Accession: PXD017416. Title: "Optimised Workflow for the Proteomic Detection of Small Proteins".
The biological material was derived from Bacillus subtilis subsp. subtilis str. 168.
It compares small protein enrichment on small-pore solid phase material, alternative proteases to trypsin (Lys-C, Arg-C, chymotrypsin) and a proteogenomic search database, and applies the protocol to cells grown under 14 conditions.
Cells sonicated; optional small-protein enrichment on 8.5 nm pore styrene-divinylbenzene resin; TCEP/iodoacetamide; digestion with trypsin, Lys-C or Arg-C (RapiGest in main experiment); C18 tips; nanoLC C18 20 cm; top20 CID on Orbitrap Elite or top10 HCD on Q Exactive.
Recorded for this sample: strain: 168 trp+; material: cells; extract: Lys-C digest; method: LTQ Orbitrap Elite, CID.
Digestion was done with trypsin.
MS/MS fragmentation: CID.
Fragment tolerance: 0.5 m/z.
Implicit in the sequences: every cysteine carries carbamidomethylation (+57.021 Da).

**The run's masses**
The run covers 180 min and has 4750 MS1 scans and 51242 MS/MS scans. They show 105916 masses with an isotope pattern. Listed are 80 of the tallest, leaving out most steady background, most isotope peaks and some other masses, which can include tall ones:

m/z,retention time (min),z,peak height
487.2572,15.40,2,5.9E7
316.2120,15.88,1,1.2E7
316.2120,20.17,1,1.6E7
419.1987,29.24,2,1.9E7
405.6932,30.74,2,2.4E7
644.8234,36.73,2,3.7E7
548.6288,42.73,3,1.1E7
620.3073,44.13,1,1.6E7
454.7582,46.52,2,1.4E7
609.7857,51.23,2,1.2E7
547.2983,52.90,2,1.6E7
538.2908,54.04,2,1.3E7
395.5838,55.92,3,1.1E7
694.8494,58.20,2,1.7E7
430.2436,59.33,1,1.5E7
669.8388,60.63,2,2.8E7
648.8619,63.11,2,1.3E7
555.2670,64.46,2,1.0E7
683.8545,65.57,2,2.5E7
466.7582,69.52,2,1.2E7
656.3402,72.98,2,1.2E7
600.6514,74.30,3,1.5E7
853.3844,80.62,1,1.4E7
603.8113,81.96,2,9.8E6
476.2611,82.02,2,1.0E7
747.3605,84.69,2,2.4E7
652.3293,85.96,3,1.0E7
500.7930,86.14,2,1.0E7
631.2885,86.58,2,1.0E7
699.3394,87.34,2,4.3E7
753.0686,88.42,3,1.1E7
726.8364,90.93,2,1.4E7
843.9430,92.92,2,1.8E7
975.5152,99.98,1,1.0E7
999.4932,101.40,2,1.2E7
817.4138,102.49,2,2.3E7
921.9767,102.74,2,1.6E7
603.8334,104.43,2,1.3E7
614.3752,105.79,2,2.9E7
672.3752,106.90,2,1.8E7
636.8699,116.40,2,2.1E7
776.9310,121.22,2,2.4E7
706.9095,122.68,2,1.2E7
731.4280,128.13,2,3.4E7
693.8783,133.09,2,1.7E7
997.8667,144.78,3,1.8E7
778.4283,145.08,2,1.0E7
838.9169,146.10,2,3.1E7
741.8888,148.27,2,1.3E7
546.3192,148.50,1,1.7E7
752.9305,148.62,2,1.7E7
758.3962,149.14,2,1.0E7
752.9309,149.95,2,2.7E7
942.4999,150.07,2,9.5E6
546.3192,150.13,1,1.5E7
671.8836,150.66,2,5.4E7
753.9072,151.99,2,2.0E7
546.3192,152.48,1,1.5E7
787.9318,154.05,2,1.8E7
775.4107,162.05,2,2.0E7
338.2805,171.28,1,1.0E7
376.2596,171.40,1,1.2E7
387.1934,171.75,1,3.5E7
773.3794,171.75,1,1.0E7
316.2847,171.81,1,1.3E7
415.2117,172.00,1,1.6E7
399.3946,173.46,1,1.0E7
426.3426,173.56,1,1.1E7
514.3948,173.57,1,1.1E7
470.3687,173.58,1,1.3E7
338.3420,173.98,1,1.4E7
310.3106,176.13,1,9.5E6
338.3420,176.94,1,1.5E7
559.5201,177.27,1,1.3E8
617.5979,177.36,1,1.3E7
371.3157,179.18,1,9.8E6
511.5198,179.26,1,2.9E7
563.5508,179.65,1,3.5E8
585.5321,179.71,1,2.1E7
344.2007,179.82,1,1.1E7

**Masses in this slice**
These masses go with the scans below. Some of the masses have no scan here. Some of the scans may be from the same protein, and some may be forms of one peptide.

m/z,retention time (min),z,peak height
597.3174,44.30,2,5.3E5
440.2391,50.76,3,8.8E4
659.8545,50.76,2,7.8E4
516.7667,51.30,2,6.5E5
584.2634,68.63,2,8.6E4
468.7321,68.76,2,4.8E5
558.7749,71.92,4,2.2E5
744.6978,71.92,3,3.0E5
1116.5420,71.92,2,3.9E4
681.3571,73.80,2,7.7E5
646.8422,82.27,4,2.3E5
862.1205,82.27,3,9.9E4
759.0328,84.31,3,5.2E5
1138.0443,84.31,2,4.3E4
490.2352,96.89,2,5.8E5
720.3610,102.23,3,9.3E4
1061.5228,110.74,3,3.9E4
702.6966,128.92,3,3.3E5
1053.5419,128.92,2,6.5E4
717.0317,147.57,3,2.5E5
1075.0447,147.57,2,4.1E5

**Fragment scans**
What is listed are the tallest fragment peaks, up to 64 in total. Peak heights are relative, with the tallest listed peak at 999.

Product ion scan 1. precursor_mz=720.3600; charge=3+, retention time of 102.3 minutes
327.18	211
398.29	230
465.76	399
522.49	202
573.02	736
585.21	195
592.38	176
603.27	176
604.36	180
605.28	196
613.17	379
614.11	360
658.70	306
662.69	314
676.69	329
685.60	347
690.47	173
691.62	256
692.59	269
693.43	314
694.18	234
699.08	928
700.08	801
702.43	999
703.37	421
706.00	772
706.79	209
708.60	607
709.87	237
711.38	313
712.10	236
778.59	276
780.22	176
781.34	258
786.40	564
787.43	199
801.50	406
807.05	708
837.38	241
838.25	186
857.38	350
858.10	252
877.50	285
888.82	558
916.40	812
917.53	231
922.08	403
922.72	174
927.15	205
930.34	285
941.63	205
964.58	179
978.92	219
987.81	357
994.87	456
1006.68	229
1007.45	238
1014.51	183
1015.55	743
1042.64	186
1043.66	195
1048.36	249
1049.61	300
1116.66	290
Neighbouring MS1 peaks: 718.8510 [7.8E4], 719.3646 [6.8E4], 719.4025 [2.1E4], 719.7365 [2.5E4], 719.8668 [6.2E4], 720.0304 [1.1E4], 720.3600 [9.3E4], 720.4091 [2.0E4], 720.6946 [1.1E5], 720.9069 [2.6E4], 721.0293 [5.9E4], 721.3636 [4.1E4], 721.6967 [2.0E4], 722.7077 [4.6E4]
Peak assignments: 801.50 = y(7), 916.40 = y(8), 1015.55 = y(9), 1116.66 = y(10), 693.43 = y(12)^2, 778.59 = y(14)^2, 807.05 = y(15)^2, 922.08 = y(17)^2, 987.81 = y(18)^2, 604.36 = b(6), 930.34 = b(9), 465.76 = b(9)^2, 1043.66 = b(10), 522.49 = b(10)^2, 573.02 = b(11)^2, 1007.45 = b(19)^2, 857.38 = b(16)^2 or y(16)^2, 917.53 = y(8) iso1
Leading candidate: [+43.0058]-AAMETGVARITVDPEEVAEK (75%)

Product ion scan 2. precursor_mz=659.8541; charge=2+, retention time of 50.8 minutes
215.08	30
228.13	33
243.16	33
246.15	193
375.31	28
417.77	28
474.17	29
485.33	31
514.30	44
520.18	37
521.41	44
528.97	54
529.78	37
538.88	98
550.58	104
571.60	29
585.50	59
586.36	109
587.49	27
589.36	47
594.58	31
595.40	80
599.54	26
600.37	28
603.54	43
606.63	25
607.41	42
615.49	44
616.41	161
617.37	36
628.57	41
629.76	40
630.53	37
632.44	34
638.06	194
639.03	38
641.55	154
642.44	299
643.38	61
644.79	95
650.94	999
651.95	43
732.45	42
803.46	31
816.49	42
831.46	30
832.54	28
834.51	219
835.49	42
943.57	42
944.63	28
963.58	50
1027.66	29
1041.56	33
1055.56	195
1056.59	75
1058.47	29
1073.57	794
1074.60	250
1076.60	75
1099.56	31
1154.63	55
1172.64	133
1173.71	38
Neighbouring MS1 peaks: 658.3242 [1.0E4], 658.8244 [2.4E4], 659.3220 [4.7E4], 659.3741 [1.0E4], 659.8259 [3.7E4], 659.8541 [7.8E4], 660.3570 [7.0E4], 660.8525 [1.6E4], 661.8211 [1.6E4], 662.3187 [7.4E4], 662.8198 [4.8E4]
Peak assignments: 246.15 = y(2), 834.51 = y(7), 417.77 = y(7)^2, 963.58 = y(8), 1076.60 = y(9), 538.88 = y(9)^2, 595.40 = y(10)^2, 243.16 = b(2), 485.33 = b(4), 1073.57 = b(9), 1172.64 = b(10), 228.13 = y(2)-H2O, 816.49 = y(7)-H2O, 586.36 = y(10)-H2O^2, 1055.56 = b(9)-H2O, 1154.63 = b(10)-H2O, 650.94 = precursor-H2O^2, 835.49 = y(7) iso1, 1074.60 = b(9) iso1, 1173.71 = b(10) iso1
Leading candidate: EILEPRGYDVK (99%)

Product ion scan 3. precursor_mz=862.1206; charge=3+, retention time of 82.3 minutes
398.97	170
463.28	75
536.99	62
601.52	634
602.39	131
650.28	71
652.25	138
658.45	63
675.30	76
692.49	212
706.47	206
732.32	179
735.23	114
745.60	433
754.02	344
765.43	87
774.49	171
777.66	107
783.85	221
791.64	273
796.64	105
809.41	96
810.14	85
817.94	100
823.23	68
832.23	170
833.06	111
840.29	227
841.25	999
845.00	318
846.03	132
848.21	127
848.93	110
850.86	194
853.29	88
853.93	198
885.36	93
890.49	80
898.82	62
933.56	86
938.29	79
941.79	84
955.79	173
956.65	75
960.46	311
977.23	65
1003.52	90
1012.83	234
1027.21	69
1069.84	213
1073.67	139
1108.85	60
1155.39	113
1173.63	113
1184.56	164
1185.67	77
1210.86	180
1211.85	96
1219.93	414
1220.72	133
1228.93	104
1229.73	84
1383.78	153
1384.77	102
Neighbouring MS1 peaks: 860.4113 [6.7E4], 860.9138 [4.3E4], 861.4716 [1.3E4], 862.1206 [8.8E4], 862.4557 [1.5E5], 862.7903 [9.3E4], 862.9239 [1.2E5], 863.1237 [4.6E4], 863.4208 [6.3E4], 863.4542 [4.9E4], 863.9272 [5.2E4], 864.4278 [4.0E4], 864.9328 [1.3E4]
Peak assignments: 675.30 = y(6), 1003.52 = y(9), 1173.63 = y(11), 1383.78 = y(13), 692.49 = y(13)^2, 796.64 = b(7), 398.97 = b(7)^2, 463.28 = b(8)^2, 536.99 = b(9)^2, 601.52 = b(10)^2, 650.28 = b(11)^2, 706.47 = b(12)^2, 735.23 = b(13)^2, 791.64 = b(14)^2, 848.93 = b(15)^2, 898.82 = b(16)^2, 955.79 = b(17)^2, 1012.83 = b(18)^2, 1069.84 = b(19)^2, 1155.39 = b(21)^2, 1219.93 = b(22)^2, 658.45 = y(6)-NH3, 1184.56 = b(10)-NH3, 1210.86 = b(22)-H2O^2, 1185.67 = b(10)-NH3 iso1, 1384.77 = y(13) iso1
Leading candidate: IARAIRDEFEPIGLNTLNNNGEK (99%)

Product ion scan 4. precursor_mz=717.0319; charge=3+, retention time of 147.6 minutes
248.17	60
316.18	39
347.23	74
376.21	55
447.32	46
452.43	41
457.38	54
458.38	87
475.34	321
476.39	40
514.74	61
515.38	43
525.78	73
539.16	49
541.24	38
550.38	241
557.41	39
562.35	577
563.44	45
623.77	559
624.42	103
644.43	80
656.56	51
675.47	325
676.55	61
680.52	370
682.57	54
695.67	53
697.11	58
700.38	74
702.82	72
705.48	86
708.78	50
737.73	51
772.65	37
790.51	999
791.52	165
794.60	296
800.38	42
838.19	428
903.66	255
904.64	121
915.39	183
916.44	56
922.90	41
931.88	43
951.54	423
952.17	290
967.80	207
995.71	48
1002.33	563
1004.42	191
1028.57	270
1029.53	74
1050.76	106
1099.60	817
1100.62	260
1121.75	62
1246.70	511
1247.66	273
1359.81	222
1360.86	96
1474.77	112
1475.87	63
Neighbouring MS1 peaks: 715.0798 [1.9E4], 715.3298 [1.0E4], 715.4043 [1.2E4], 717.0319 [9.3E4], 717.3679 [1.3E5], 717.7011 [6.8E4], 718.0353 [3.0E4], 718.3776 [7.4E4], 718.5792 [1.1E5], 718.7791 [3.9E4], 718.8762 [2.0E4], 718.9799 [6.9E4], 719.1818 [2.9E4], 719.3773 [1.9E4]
Peak assignments: 248.17 = y(2), 347.23 = y(3), 475.34 = y(4), 562.35 = y(5), 675.47 = y(6), 790.51 = y(7), 903.66 = y(8), 452.43 = y(8)^2, 1050.76 = y(9), 525.78 = y(9)^2, 1121.75 = y(10), 800.38 = y(14)^2, 1004.42 = y(17)^2, 915.39 = b(7), 1028.57 = b(8), 514.74 = b(8)^2, 1099.60 = b(9), 1246.70 = b(10), 623.77 = b(10)^2, 1359.81 = b(11), 680.52 = b(11)^2, 1474.77 = b(12), 794.60 = b(13)^2, 838.19 = b(14)^2, 951.54 = b(16)^2, 1002.33 = b(17)^2, 457.38 = y(4)-H2O, 458.38 = y(4)-NH3 or b(7)^2, 550.38 = b(4) or b(9)^2, 476.39 = y(4) iso1, 563.44 = y(5) iso1, 676.55 = y(6) iso1, 791.52 = y(7) iso1, 904.64 = y(8) iso1, 916.44 = b(7) iso1, 1029.53 = b(8) iso1, 1100.62 = b(9) iso1, 1247.66 = b(10) iso1, 1360.86 = b(11) iso1, 1475.87 = b(12) iso1
Leading candidate: [+43.0058]-VYEDEHVLAFLDISQVTK (90%)

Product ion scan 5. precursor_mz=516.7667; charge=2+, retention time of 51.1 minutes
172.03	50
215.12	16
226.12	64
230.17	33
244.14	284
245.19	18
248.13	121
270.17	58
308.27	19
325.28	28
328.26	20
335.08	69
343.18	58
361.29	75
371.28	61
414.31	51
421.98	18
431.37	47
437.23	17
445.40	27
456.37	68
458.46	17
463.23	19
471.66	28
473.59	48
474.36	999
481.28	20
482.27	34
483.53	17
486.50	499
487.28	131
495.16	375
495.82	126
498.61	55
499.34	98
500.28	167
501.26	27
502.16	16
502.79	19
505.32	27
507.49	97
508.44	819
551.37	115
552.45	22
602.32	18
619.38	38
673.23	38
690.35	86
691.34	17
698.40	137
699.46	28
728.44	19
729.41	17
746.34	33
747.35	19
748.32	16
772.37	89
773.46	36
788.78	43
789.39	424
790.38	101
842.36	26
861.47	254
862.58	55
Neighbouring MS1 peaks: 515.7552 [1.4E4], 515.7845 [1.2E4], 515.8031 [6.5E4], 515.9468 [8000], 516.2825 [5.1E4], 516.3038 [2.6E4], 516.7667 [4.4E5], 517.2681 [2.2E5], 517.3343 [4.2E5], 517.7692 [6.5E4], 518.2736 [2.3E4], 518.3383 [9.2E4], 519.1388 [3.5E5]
Peak assignments: 244.14 = y(2), 343.18 = y(3), 414.31 = y(4), 551.37 = y(5), 698.40 = y(6), 861.47 = y(7), 431.37 = y(7)^2, 172.03 = b(1), 335.08 = b(2), 482.27 = b(3), 619.38 = b(4), 690.35 = b(5), 789.39 = b(6), 226.12 = y(2)-H2O, 325.28 = y(3)-H2O, 673.23 = b(5)-NH3, 772.37 = b(6)-NH3, 552.45 = y(5) iso1, 691.34 = b(5) iso1, 699.46 = y(6) iso1, 773.46 = b(6)-NH3 iso1, 790.38 = b(6) iso1, 862.58 = y(7) iso1
Leading candidate: [+43.0058]-QYFHAVPK (85%)

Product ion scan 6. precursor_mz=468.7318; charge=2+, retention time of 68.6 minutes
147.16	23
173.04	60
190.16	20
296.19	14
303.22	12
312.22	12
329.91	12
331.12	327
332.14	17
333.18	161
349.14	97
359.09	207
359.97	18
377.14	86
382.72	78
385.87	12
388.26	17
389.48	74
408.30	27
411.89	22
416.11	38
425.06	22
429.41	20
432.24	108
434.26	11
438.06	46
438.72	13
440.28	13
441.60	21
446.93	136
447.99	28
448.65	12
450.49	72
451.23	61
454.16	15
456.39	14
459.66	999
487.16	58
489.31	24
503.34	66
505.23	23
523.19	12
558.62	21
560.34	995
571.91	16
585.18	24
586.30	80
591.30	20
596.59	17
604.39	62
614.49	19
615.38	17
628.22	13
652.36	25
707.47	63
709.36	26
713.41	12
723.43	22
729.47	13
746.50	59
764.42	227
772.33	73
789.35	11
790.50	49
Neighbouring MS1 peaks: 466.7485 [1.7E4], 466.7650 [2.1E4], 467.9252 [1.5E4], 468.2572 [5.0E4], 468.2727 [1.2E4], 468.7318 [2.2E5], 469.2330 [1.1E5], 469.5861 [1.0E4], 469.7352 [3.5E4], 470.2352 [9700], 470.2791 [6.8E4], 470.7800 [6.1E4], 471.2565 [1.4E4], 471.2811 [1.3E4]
Peak assignments: 147.16 = y(1), 333.18 = y(2), 432.24 = y(3), 503.34 = y(4), 560.34 = y(5), 707.47 = y(6), 764.42 = y(7), 382.72 = y(7)^2, 173.04 = b(2), 377.14 = b(4), 505.23 = b(6), 604.39 = b(7), 790.50 = b(8), 359.09 = b(4)-H2O, 416.11 = b(5)-H2O, 487.16 = b(6)-H2O, 586.30 = b(7)-H2O, 772.33 = b(8)-H2O, 349.14 = a(4), 459.66 = precursor-H2O^2, 359.97 = b(4)-H2O iso1
Leading candidate: GDGFGAVWK (99%)

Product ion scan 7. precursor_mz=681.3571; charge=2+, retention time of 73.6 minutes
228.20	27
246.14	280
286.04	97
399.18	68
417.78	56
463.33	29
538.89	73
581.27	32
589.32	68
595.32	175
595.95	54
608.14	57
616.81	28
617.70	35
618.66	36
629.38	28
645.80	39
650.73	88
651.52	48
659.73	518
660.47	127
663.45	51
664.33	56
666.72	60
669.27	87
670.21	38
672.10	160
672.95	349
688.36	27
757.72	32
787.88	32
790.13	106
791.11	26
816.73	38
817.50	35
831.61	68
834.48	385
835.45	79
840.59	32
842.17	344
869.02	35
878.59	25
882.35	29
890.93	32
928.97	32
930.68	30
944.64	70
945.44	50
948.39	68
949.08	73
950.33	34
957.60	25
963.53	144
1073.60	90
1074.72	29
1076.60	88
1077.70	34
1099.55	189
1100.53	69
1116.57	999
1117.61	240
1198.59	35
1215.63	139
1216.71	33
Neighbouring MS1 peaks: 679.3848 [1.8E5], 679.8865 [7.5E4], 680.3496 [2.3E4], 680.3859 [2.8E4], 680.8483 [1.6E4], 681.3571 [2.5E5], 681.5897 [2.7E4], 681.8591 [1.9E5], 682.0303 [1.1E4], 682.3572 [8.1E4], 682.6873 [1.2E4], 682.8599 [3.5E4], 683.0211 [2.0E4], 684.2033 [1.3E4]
Compared with scan 2, this peptide measures about 43.01 Da heavier. The peaks in common include that scan's y(2), y(7), y(7)^2, y(8), y(9), y(9)^2 and y(10)^2. Shifted by that mass: scan 2's b(2) to 286.04, b(9) to 1116.57, b(10) to 1215.63.
Peak assignments: 246.14 = y(2), 581.27 = y(5), 834.48 = y(7), 417.78 = y(7)^2, 963.53 = y(8), 1076.60 = y(9), 538.89 = y(9)^2, 595.32 = y(10)^2, 286.04 = b(2), 399.18 = b(3), 1116.57 = b(9), 1215.63 = b(10), 228.20 = y(2)-H2O, 1099.55 = b(9)-NH3, 1198.59 = b(10)-NH3, 672.10 = precursor-H2O^2, 835.45 = y(7) iso1, 1077.70 = y(9) iso1, 1100.53 = b(9)-NH3 iso1, 1117.61 = b(9) iso1, 1216.71 = b(10) iso1
Leading candidate: [+43.0058]-EILEPRGYDVK (90%)

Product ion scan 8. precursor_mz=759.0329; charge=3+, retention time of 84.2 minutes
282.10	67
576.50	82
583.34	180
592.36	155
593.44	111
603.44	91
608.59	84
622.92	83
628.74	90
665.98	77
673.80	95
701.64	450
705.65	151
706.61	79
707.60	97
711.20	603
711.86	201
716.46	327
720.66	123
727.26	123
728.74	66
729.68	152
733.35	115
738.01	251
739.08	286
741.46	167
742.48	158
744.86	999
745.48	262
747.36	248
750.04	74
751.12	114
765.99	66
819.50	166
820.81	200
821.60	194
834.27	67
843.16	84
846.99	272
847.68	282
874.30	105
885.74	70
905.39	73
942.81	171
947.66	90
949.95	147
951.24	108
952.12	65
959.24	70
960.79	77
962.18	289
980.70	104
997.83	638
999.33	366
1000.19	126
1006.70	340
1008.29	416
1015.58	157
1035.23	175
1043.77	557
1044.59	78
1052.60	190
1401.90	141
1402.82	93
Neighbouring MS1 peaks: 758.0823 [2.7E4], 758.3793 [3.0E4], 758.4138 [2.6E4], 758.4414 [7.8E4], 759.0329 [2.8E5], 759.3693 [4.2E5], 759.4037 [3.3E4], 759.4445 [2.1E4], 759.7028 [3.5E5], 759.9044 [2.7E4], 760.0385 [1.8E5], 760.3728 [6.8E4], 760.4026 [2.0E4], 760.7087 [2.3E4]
Peak assignments: 592.36 = y(6), 819.50 = y(8), 947.66 = y(9), 1401.90 = y(13), 701.64 = y(13)^2, 846.99 = y(15)^2, 603.44 = y(16)^3, 962.18 = y(17)^2, 997.83 = y(18)^2, 711.20 = y(19)^3, 282.10 = b(2), 583.34 = b(5), 874.30 = b(7), 608.59 = b(10)^2, 728.74 = b(12)^2, 885.74 = b(15)^2, 1402.82 = y(13) iso1
Leading candidate: [+43.0058]-THADDYKPEDLQNISSSIAK (75%)

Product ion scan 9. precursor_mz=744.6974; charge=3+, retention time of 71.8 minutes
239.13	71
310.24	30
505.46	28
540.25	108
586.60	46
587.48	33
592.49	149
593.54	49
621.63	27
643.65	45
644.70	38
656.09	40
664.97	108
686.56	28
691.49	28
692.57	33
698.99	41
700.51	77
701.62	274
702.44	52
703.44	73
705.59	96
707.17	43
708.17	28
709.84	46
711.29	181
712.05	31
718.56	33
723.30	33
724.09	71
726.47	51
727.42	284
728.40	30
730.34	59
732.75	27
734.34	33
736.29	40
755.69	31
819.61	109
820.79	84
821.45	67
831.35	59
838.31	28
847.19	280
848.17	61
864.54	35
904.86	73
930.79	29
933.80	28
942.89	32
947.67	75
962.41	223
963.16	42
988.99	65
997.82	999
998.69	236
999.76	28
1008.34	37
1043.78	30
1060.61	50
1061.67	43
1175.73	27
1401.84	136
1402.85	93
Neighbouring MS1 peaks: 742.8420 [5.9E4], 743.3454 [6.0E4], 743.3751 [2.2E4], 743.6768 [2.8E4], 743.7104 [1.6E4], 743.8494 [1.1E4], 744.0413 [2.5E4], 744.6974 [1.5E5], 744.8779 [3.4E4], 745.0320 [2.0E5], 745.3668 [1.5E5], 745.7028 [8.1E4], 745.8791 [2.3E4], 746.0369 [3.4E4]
Peak assignments: 505.46 = y(5), 592.49 = y(6), 705.59 = y(7), 819.61 = y(8), 947.67 = y(9), 1175.73 = y(11), 1401.84 = y(13), 701.62 = y(13)^2, 847.19 = y(15)^2, 962.41 = y(17)^2, 997.82 = y(18)^2, 711.29 = y(19)^3, 239.13 = b(2), 310.24 = b(3), 540.25 = b(5), 703.44 = b(6), 643.65 = b(11)^2, 864.54 = b(15)^2, 1008.34 = b(18)^2, 593.54 = y(6) iso1, 1402.85 = y(13) iso1
Leading candidate: THADDYKPEDLQNISSSIAK (99%)

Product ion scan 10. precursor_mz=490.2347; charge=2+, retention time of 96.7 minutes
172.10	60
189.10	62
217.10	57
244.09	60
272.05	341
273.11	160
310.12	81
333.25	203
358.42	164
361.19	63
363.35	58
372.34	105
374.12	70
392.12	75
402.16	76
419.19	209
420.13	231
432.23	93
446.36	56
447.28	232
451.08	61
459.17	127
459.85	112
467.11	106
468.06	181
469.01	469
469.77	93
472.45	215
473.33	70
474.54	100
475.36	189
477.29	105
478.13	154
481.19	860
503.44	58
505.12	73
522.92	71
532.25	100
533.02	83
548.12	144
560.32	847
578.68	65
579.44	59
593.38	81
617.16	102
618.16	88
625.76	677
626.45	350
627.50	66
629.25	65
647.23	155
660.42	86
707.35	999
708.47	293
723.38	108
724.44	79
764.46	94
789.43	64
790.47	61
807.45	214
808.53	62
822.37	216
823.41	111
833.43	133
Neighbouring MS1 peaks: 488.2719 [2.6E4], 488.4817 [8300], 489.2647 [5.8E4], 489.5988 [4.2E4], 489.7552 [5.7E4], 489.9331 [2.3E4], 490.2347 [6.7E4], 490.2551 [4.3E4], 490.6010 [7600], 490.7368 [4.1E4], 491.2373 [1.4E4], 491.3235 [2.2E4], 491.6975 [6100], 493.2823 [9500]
Against scan 6, the neutral mass is about 43.01 Da heavier. The peaks in common include that scan's y(2), y(3), y(5), y(6) and y(7). Shifted by that mass: scan 6's b(4) to 420.13, b(6) to 548.12, b(7) to 647.23, b(8) to 833.43.
Peak assignments: 333.25 = y(2), 432.23 = y(3), 560.32 = y(5), 707.35 = y(6), 764.46 = y(7), 273.11 = b(3), 420.13 = b(4), 477.29 = b(5), 548.12 = b(6), 647.23 = b(7), 833.43 = b(8), 402.16 = b(4)-H2O, 459.17 = b(5)-H2O, 629.25 = b(7)-H2O, 392.12 = a(4), 481.19 = precursor-H2O^2, 708.47 = y(6) iso1
Leading candidate: [+43.0058]-GDGFGAVWK (80%)

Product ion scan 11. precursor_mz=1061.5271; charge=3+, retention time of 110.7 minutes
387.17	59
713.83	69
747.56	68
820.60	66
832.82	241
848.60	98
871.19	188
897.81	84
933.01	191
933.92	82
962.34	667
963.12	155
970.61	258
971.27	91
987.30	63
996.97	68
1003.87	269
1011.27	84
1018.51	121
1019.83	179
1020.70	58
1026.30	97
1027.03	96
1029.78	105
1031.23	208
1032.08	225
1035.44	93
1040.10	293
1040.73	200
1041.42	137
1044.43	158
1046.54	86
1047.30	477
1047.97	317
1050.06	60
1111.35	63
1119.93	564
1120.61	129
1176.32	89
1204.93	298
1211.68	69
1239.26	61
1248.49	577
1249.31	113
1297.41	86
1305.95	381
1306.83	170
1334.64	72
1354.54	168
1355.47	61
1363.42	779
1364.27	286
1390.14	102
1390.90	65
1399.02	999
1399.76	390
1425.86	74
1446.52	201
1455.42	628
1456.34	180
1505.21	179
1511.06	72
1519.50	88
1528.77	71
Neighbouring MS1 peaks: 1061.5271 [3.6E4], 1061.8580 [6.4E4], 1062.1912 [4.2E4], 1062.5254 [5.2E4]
Peak assignments: 1425.86 = y(13), 848.60 = y(16)^2, 962.34 = y(18)^2, 1019.83 = y(19)^2, 1119.93 = y(21)^2, 1176.32 = y(22)^2, 1204.93 = y(23)^2, 1248.49 = y(24)^2, 832.82 = y(24)^3, 1305.95 = y(25)^2, 1363.42 = y(26)^2, 1399.02 = y(27)^2, 933.01 = y(27)^3, 1455.42 = y(28)^2, 1505.21 = y(29)^2, 1003.87 = y(29)^3, 1239.26 = y(24)-H2O^2, 996.97 = b(20)-H2O^2, 970.61 = y(28)^3 or b(28)^3
Leading candidate: [+43.0058]-MVIADDSGLSIDNLGGRPGVYSARYAGEQK (85%)

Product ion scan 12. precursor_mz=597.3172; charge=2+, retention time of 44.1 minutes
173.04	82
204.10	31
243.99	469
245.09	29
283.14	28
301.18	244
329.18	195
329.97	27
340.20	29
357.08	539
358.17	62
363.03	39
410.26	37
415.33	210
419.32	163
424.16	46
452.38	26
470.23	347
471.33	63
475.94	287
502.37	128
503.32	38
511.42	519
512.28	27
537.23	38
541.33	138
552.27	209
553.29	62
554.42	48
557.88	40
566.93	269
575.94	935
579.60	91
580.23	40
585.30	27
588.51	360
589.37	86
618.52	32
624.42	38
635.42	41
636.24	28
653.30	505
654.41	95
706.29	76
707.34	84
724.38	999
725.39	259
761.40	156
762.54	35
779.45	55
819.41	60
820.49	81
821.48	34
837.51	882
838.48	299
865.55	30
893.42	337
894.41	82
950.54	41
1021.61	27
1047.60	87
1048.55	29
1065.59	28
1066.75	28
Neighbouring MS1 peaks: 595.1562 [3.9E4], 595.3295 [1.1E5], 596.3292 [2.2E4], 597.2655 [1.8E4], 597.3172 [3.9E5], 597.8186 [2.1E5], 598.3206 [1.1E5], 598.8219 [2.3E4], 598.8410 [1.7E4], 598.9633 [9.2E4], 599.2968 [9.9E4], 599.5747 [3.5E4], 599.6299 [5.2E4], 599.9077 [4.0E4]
Peak assignments: 204.10 = y(2), 301.18 = y(3), 415.33 = y(4), 552.27 = y(5), 653.30 = y(6), 724.38 = y(7), 837.51 = y(8), 419.32 = y(8)^2, 950.54 = y(9), 475.94 = y(9)^2, 1021.61 = y(10), 511.42 = y(10)^2, 173.04 = b(1), 243.99 = b(2), 357.08 = b(3), 470.23 = b(4), 541.33 = b(5), 779.45 = b(7), 893.42 = b(8), 1047.60 = b(10), 283.14 = y(3)-H2O, 706.29 = y(7)-H2O, 707.34 = y(7)-NH3, 819.41 = y(8)-H2O, 820.49 = y(8)-NH3, 502.37 = y(10)-H2O^2, 452.38 = b(4)-H2O, 624.42 = b(6)-H2O, 761.40 = b(7)-H2O, 329.18 = a(3), 588.51 = precursor-H2O^2, 358.17 = b(3) iso1, 471.33 = b(4) iso1, 553.29 = y(5) iso1, 654.41 = y(6) iso1, 725.39 = y(7) iso1, 762.54 = b(7)-H2O iso1, 821.48 = y(8)-NH3 iso1, 838.48 = y(8) iso1, 894.41 = b(8) iso1, 1048.55 = b(10) iso1
Leading candidate: [+43.0058]-EAIIATHNPGK (90%)

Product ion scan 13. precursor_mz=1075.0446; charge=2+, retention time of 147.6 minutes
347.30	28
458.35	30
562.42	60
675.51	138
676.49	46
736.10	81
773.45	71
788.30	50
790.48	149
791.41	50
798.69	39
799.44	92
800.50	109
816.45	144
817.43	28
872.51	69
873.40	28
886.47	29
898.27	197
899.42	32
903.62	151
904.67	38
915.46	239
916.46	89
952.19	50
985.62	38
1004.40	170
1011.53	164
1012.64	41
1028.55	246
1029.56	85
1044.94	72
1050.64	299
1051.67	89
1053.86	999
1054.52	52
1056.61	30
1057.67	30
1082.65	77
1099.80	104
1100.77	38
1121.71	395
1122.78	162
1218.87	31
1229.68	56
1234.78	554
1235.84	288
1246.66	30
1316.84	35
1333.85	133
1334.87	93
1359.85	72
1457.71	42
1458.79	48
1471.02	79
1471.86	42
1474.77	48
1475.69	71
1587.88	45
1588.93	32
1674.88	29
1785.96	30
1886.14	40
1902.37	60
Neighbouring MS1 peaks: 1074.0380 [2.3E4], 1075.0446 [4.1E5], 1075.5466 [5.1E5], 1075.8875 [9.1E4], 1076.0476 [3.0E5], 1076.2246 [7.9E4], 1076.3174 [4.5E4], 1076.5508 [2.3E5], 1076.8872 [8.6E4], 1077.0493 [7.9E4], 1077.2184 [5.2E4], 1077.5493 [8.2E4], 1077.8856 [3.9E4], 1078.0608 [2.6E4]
The same neutral mass as scan 4, in a different charge state and at about the same time. Recurring here: that scan's y(5), y(6), y(7), y(8), y(9), y(10), y(14)^2 and y(17)^2.
Peak assignments: 347.30 = y(3), 562.42 = y(5), 675.51 = y(6), 790.48 = y(7), 903.62 = y(8), 1050.64 = y(9), 1121.71 = y(10), 1234.78 = y(11), 1333.85 = y(12), 1471.02 = y(13), 736.10 = y(13)^2, 800.50 = y(14)^2, 1004.40 = y(17)^2, 816.45 = b(6), 915.46 = b(7), 1028.55 = b(8), 1246.66 = b(10), 1359.85 = b(11), 1474.77 = b(12), 1587.88 = b(13), 1674.88 = b(14), 458.35 = y(4)-NH3, 773.45 = y(7)-NH3, 886.47 = y(8)-NH3, 1316.84 = y(12)-NH3, 1011.53 = b(8)-NH3, 1457.71 = b(12)-NH3, 1785.96 = b(15)-NH3, 788.30 = a(6), 676.49 = y(6) iso1, 791.41 = y(7) iso1, 817.43 = b(6) iso1, 904.67 = y(8) iso1, 916.46 = b(7) iso1, 1012.64 = b(8)-NH3 iso1, 1029.56 = b(8) iso1, 1051.67 = y(9) iso1, 1122.78 = y(10) iso1, 1235.84 = y(11) iso1, 1334.87 = y(12) iso1, 1458.79 = b(12)-NH3 iso1, 1471.86 = y(13) iso1, 1588.93 = b(13) iso1
Leading candidate: [+43.0058]-VYEDEHVLAFLDISQVTK (80%)

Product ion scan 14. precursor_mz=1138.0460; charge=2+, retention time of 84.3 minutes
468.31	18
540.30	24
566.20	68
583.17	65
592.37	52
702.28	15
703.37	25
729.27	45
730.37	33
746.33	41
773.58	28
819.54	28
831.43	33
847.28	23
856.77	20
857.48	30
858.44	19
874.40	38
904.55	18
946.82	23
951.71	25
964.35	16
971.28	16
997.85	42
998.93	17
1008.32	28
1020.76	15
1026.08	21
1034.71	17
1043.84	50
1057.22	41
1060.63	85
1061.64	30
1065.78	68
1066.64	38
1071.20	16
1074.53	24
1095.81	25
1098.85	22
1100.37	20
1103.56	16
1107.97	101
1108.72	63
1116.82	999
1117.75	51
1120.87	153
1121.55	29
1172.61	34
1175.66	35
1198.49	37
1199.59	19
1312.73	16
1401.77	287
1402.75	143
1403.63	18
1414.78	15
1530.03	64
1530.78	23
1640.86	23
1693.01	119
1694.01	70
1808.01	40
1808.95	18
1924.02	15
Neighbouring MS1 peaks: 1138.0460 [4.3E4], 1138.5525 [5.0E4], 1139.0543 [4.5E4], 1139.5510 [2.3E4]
Against scan 9, the neutral mass is about 43.01 Da heavier. Recurring here: scan 9's y(6), y(8), y(11) and y(13). Moved by the same mass: that scan's b(5) to 583.17, b(6) to 746.33.
Peak assignments: 592.37 = y(6), 819.54 = y(8), 1060.63 = y(10), 1175.66 = y(11), 1401.77 = y(13), 1693.01 = y(15), 1808.01 = y(16), 583.17 = b(5), 746.33 = b(6), 874.40 = b(7), 566.20 = b(5)-NH3, 857.48 = b(7)-NH3, 1198.49 = b(10)-NH3, 858.44 = b(7)-NH3 iso1, 1061.64 = y(10) iso1, 1199.59 = b(10)-NH3 iso1, 1402.75 = y(13) iso1, 1694.01 = y(15) iso1, 1808.95 = y(16) iso1
Leading candidate: [+43.0058]-THADDYKPEDLQNISSSIAK (85%)

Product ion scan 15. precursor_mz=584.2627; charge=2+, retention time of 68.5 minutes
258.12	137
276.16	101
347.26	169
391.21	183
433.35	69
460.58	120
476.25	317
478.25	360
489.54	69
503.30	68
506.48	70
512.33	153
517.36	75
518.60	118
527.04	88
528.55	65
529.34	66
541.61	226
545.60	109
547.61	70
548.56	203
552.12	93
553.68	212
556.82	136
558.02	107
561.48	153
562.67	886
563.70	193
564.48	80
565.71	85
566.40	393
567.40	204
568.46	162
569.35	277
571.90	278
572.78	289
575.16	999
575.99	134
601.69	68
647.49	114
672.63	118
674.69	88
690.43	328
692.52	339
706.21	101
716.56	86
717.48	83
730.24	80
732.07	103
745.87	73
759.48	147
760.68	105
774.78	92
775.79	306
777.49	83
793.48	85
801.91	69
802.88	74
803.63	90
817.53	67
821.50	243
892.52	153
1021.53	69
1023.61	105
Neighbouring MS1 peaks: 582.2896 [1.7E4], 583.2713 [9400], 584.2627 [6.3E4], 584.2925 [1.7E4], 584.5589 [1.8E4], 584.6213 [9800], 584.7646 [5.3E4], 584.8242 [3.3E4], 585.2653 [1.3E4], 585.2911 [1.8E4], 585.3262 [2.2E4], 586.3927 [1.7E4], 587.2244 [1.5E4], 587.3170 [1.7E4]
Peak assignments: 391.21 = y(3), 478.25 = y(4), 692.52 = y(6), 821.50 = y(7), 892.52 = y(8), 1023.61 = y(9), 512.33 = y(9)^2, 347.26 = b(3), 476.25 = b(4), 690.43 = b(6), 777.49 = b(7), 1021.53 = b(9), 503.30 = y(9)-H2O^2, 258.12 = b(2)-H2O, 759.48 = b(7)-H2O, 276.16 = b(2) or y(2), 575.16 = precursor-H2O^2
Leading candidate: [+43.0058]-TMAELTSDEK (90%)

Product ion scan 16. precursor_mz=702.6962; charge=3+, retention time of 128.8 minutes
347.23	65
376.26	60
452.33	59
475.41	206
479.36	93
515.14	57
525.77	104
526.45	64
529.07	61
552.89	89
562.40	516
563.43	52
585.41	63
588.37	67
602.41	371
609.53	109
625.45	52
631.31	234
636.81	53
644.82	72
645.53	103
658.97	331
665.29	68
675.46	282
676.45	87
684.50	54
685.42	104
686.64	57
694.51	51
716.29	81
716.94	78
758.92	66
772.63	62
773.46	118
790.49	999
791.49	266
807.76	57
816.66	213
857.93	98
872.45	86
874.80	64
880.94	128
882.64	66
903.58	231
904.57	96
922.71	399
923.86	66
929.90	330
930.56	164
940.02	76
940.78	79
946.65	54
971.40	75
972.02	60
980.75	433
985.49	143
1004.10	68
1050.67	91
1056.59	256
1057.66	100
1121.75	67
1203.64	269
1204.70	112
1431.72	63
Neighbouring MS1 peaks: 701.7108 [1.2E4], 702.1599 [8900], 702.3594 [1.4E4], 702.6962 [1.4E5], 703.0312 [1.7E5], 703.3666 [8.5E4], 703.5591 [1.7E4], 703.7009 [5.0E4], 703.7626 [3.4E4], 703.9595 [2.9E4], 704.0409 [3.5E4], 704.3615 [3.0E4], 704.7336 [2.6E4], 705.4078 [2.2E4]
Against scan 4, the neutral mass is about 43.01 Da lighter. Shared peaks include that scan's y(6), y(7), y(8), y(8)^2, y(9), y(9)^2, y(10) and y(17)^2. Moved by the same mass, divided by the ion's charge: scan 4's b(7) to 872.45, b(8) to 985.49, b(9) to 1056.59, b(10) to 1203.64, b(10)^2 to 602.41.
Peak assignments: 347.23 = y(3), 475.41 = y(4), 562.40 = y(5), 675.46 = y(6), 790.49 = y(7), 903.58 = y(8), 452.33 = y(8)^2, 1050.67 = y(9), 525.77 = y(9)^2, 1121.75 = y(10), 857.93 = y(15)^2, 922.71 = y(16)^2, 1004.10 = y(17)^2, 872.45 = b(7), 985.49 = b(8), 1056.59 = b(9), 1203.64 = b(10), 602.41 = b(10)^2, 658.97 = b(11)^2, 1431.72 = b(12), 716.29 = b(12)^2, 816.66 = b(14)^2, 929.90 = b(16)^2, 980.75 = b(17)^2, 479.36 = a(4), 563.43 = y(5) iso1, 676.45 = y(6) iso1, 791.49 = y(7) iso1, 904.57 = y(8) iso1, 1057.66 = b(9) iso1, 1204.70 = b(10) iso1
Leading candidate: VYEDEHVLAFLDISQVTK (99%)

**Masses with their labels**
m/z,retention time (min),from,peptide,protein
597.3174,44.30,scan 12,[+43.0058]-EAIIATHNPGK,ysnA
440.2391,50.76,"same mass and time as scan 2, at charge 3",EILEPRGYDVK,ysnA
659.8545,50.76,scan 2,EILEPRGYDVK,ysnA
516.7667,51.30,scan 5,[+43.0058]-QYFHAVPK,hit
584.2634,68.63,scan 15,[+43.0058]-TMAELTSDEK,ysnA
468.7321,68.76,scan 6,GDGFGAVWK,hit
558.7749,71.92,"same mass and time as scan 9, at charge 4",THADDYKPEDLQNISSSIAK,hit
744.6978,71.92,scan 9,THADDYKPEDLQNISSSIAK,hit
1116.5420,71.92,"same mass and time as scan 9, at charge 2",THADDYKPEDLQNISSSIAK,hit
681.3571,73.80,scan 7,[+43.0058]-EILEPRGYDVK,ysnA
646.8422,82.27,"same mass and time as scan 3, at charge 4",IARAIRDEFEPIGLNTLNNNGEK,hit
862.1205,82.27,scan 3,IARAIRDEFEPIGLNTLNNNGEK,hit
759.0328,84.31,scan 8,[+43.0058]-THADDYKPEDLQNISSSIAK (uncertain),"hit, if the peptide is right"
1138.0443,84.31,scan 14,[+43.0058]-THADDYKPEDLQNISSSIAK,hit
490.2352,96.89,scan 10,[+43.0058]-GDGFGAVWK (uncertain),"hit, if the peptide is right"
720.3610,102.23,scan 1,[+43.0058]-AAMETGVARITVDPEEVAEK (uncertain),"ytsJ, if the peptide is right"
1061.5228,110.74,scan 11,[+43.0058]-MVIADDSGLSIDNLGGRPGVYSARYAGEQK,ysnA
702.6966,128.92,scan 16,VYEDEHVLAFLDISQVTK,hit
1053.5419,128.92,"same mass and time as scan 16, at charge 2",VYEDEHVLAFLDISQVTK,hit
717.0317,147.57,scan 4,[+43.0058]-VYEDEHVLAFLDISQVTK,hit
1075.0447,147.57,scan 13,[+43.0058]-VYEDEHVLAFLDISQVTK (uncertain),"hit, if the peptide is right"

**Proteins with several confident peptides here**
- Scans 2, 7, 11, 12 and 15: 4 peptides of dITP/XTP pyrophosphatase (ysnA, P94558). These scans cover residues 6-16, 22-32, 68-97 and 170-179 of its 198 residues.
- Scans 3, 4, 5, 6, 9, 14 and 16: 5 peptides of Protein hit (hit, O07513). These scans cover residues 22-39, 63-93 and 112-140 of its 145 residues. Scans 8, 10 and 13 may belong here too.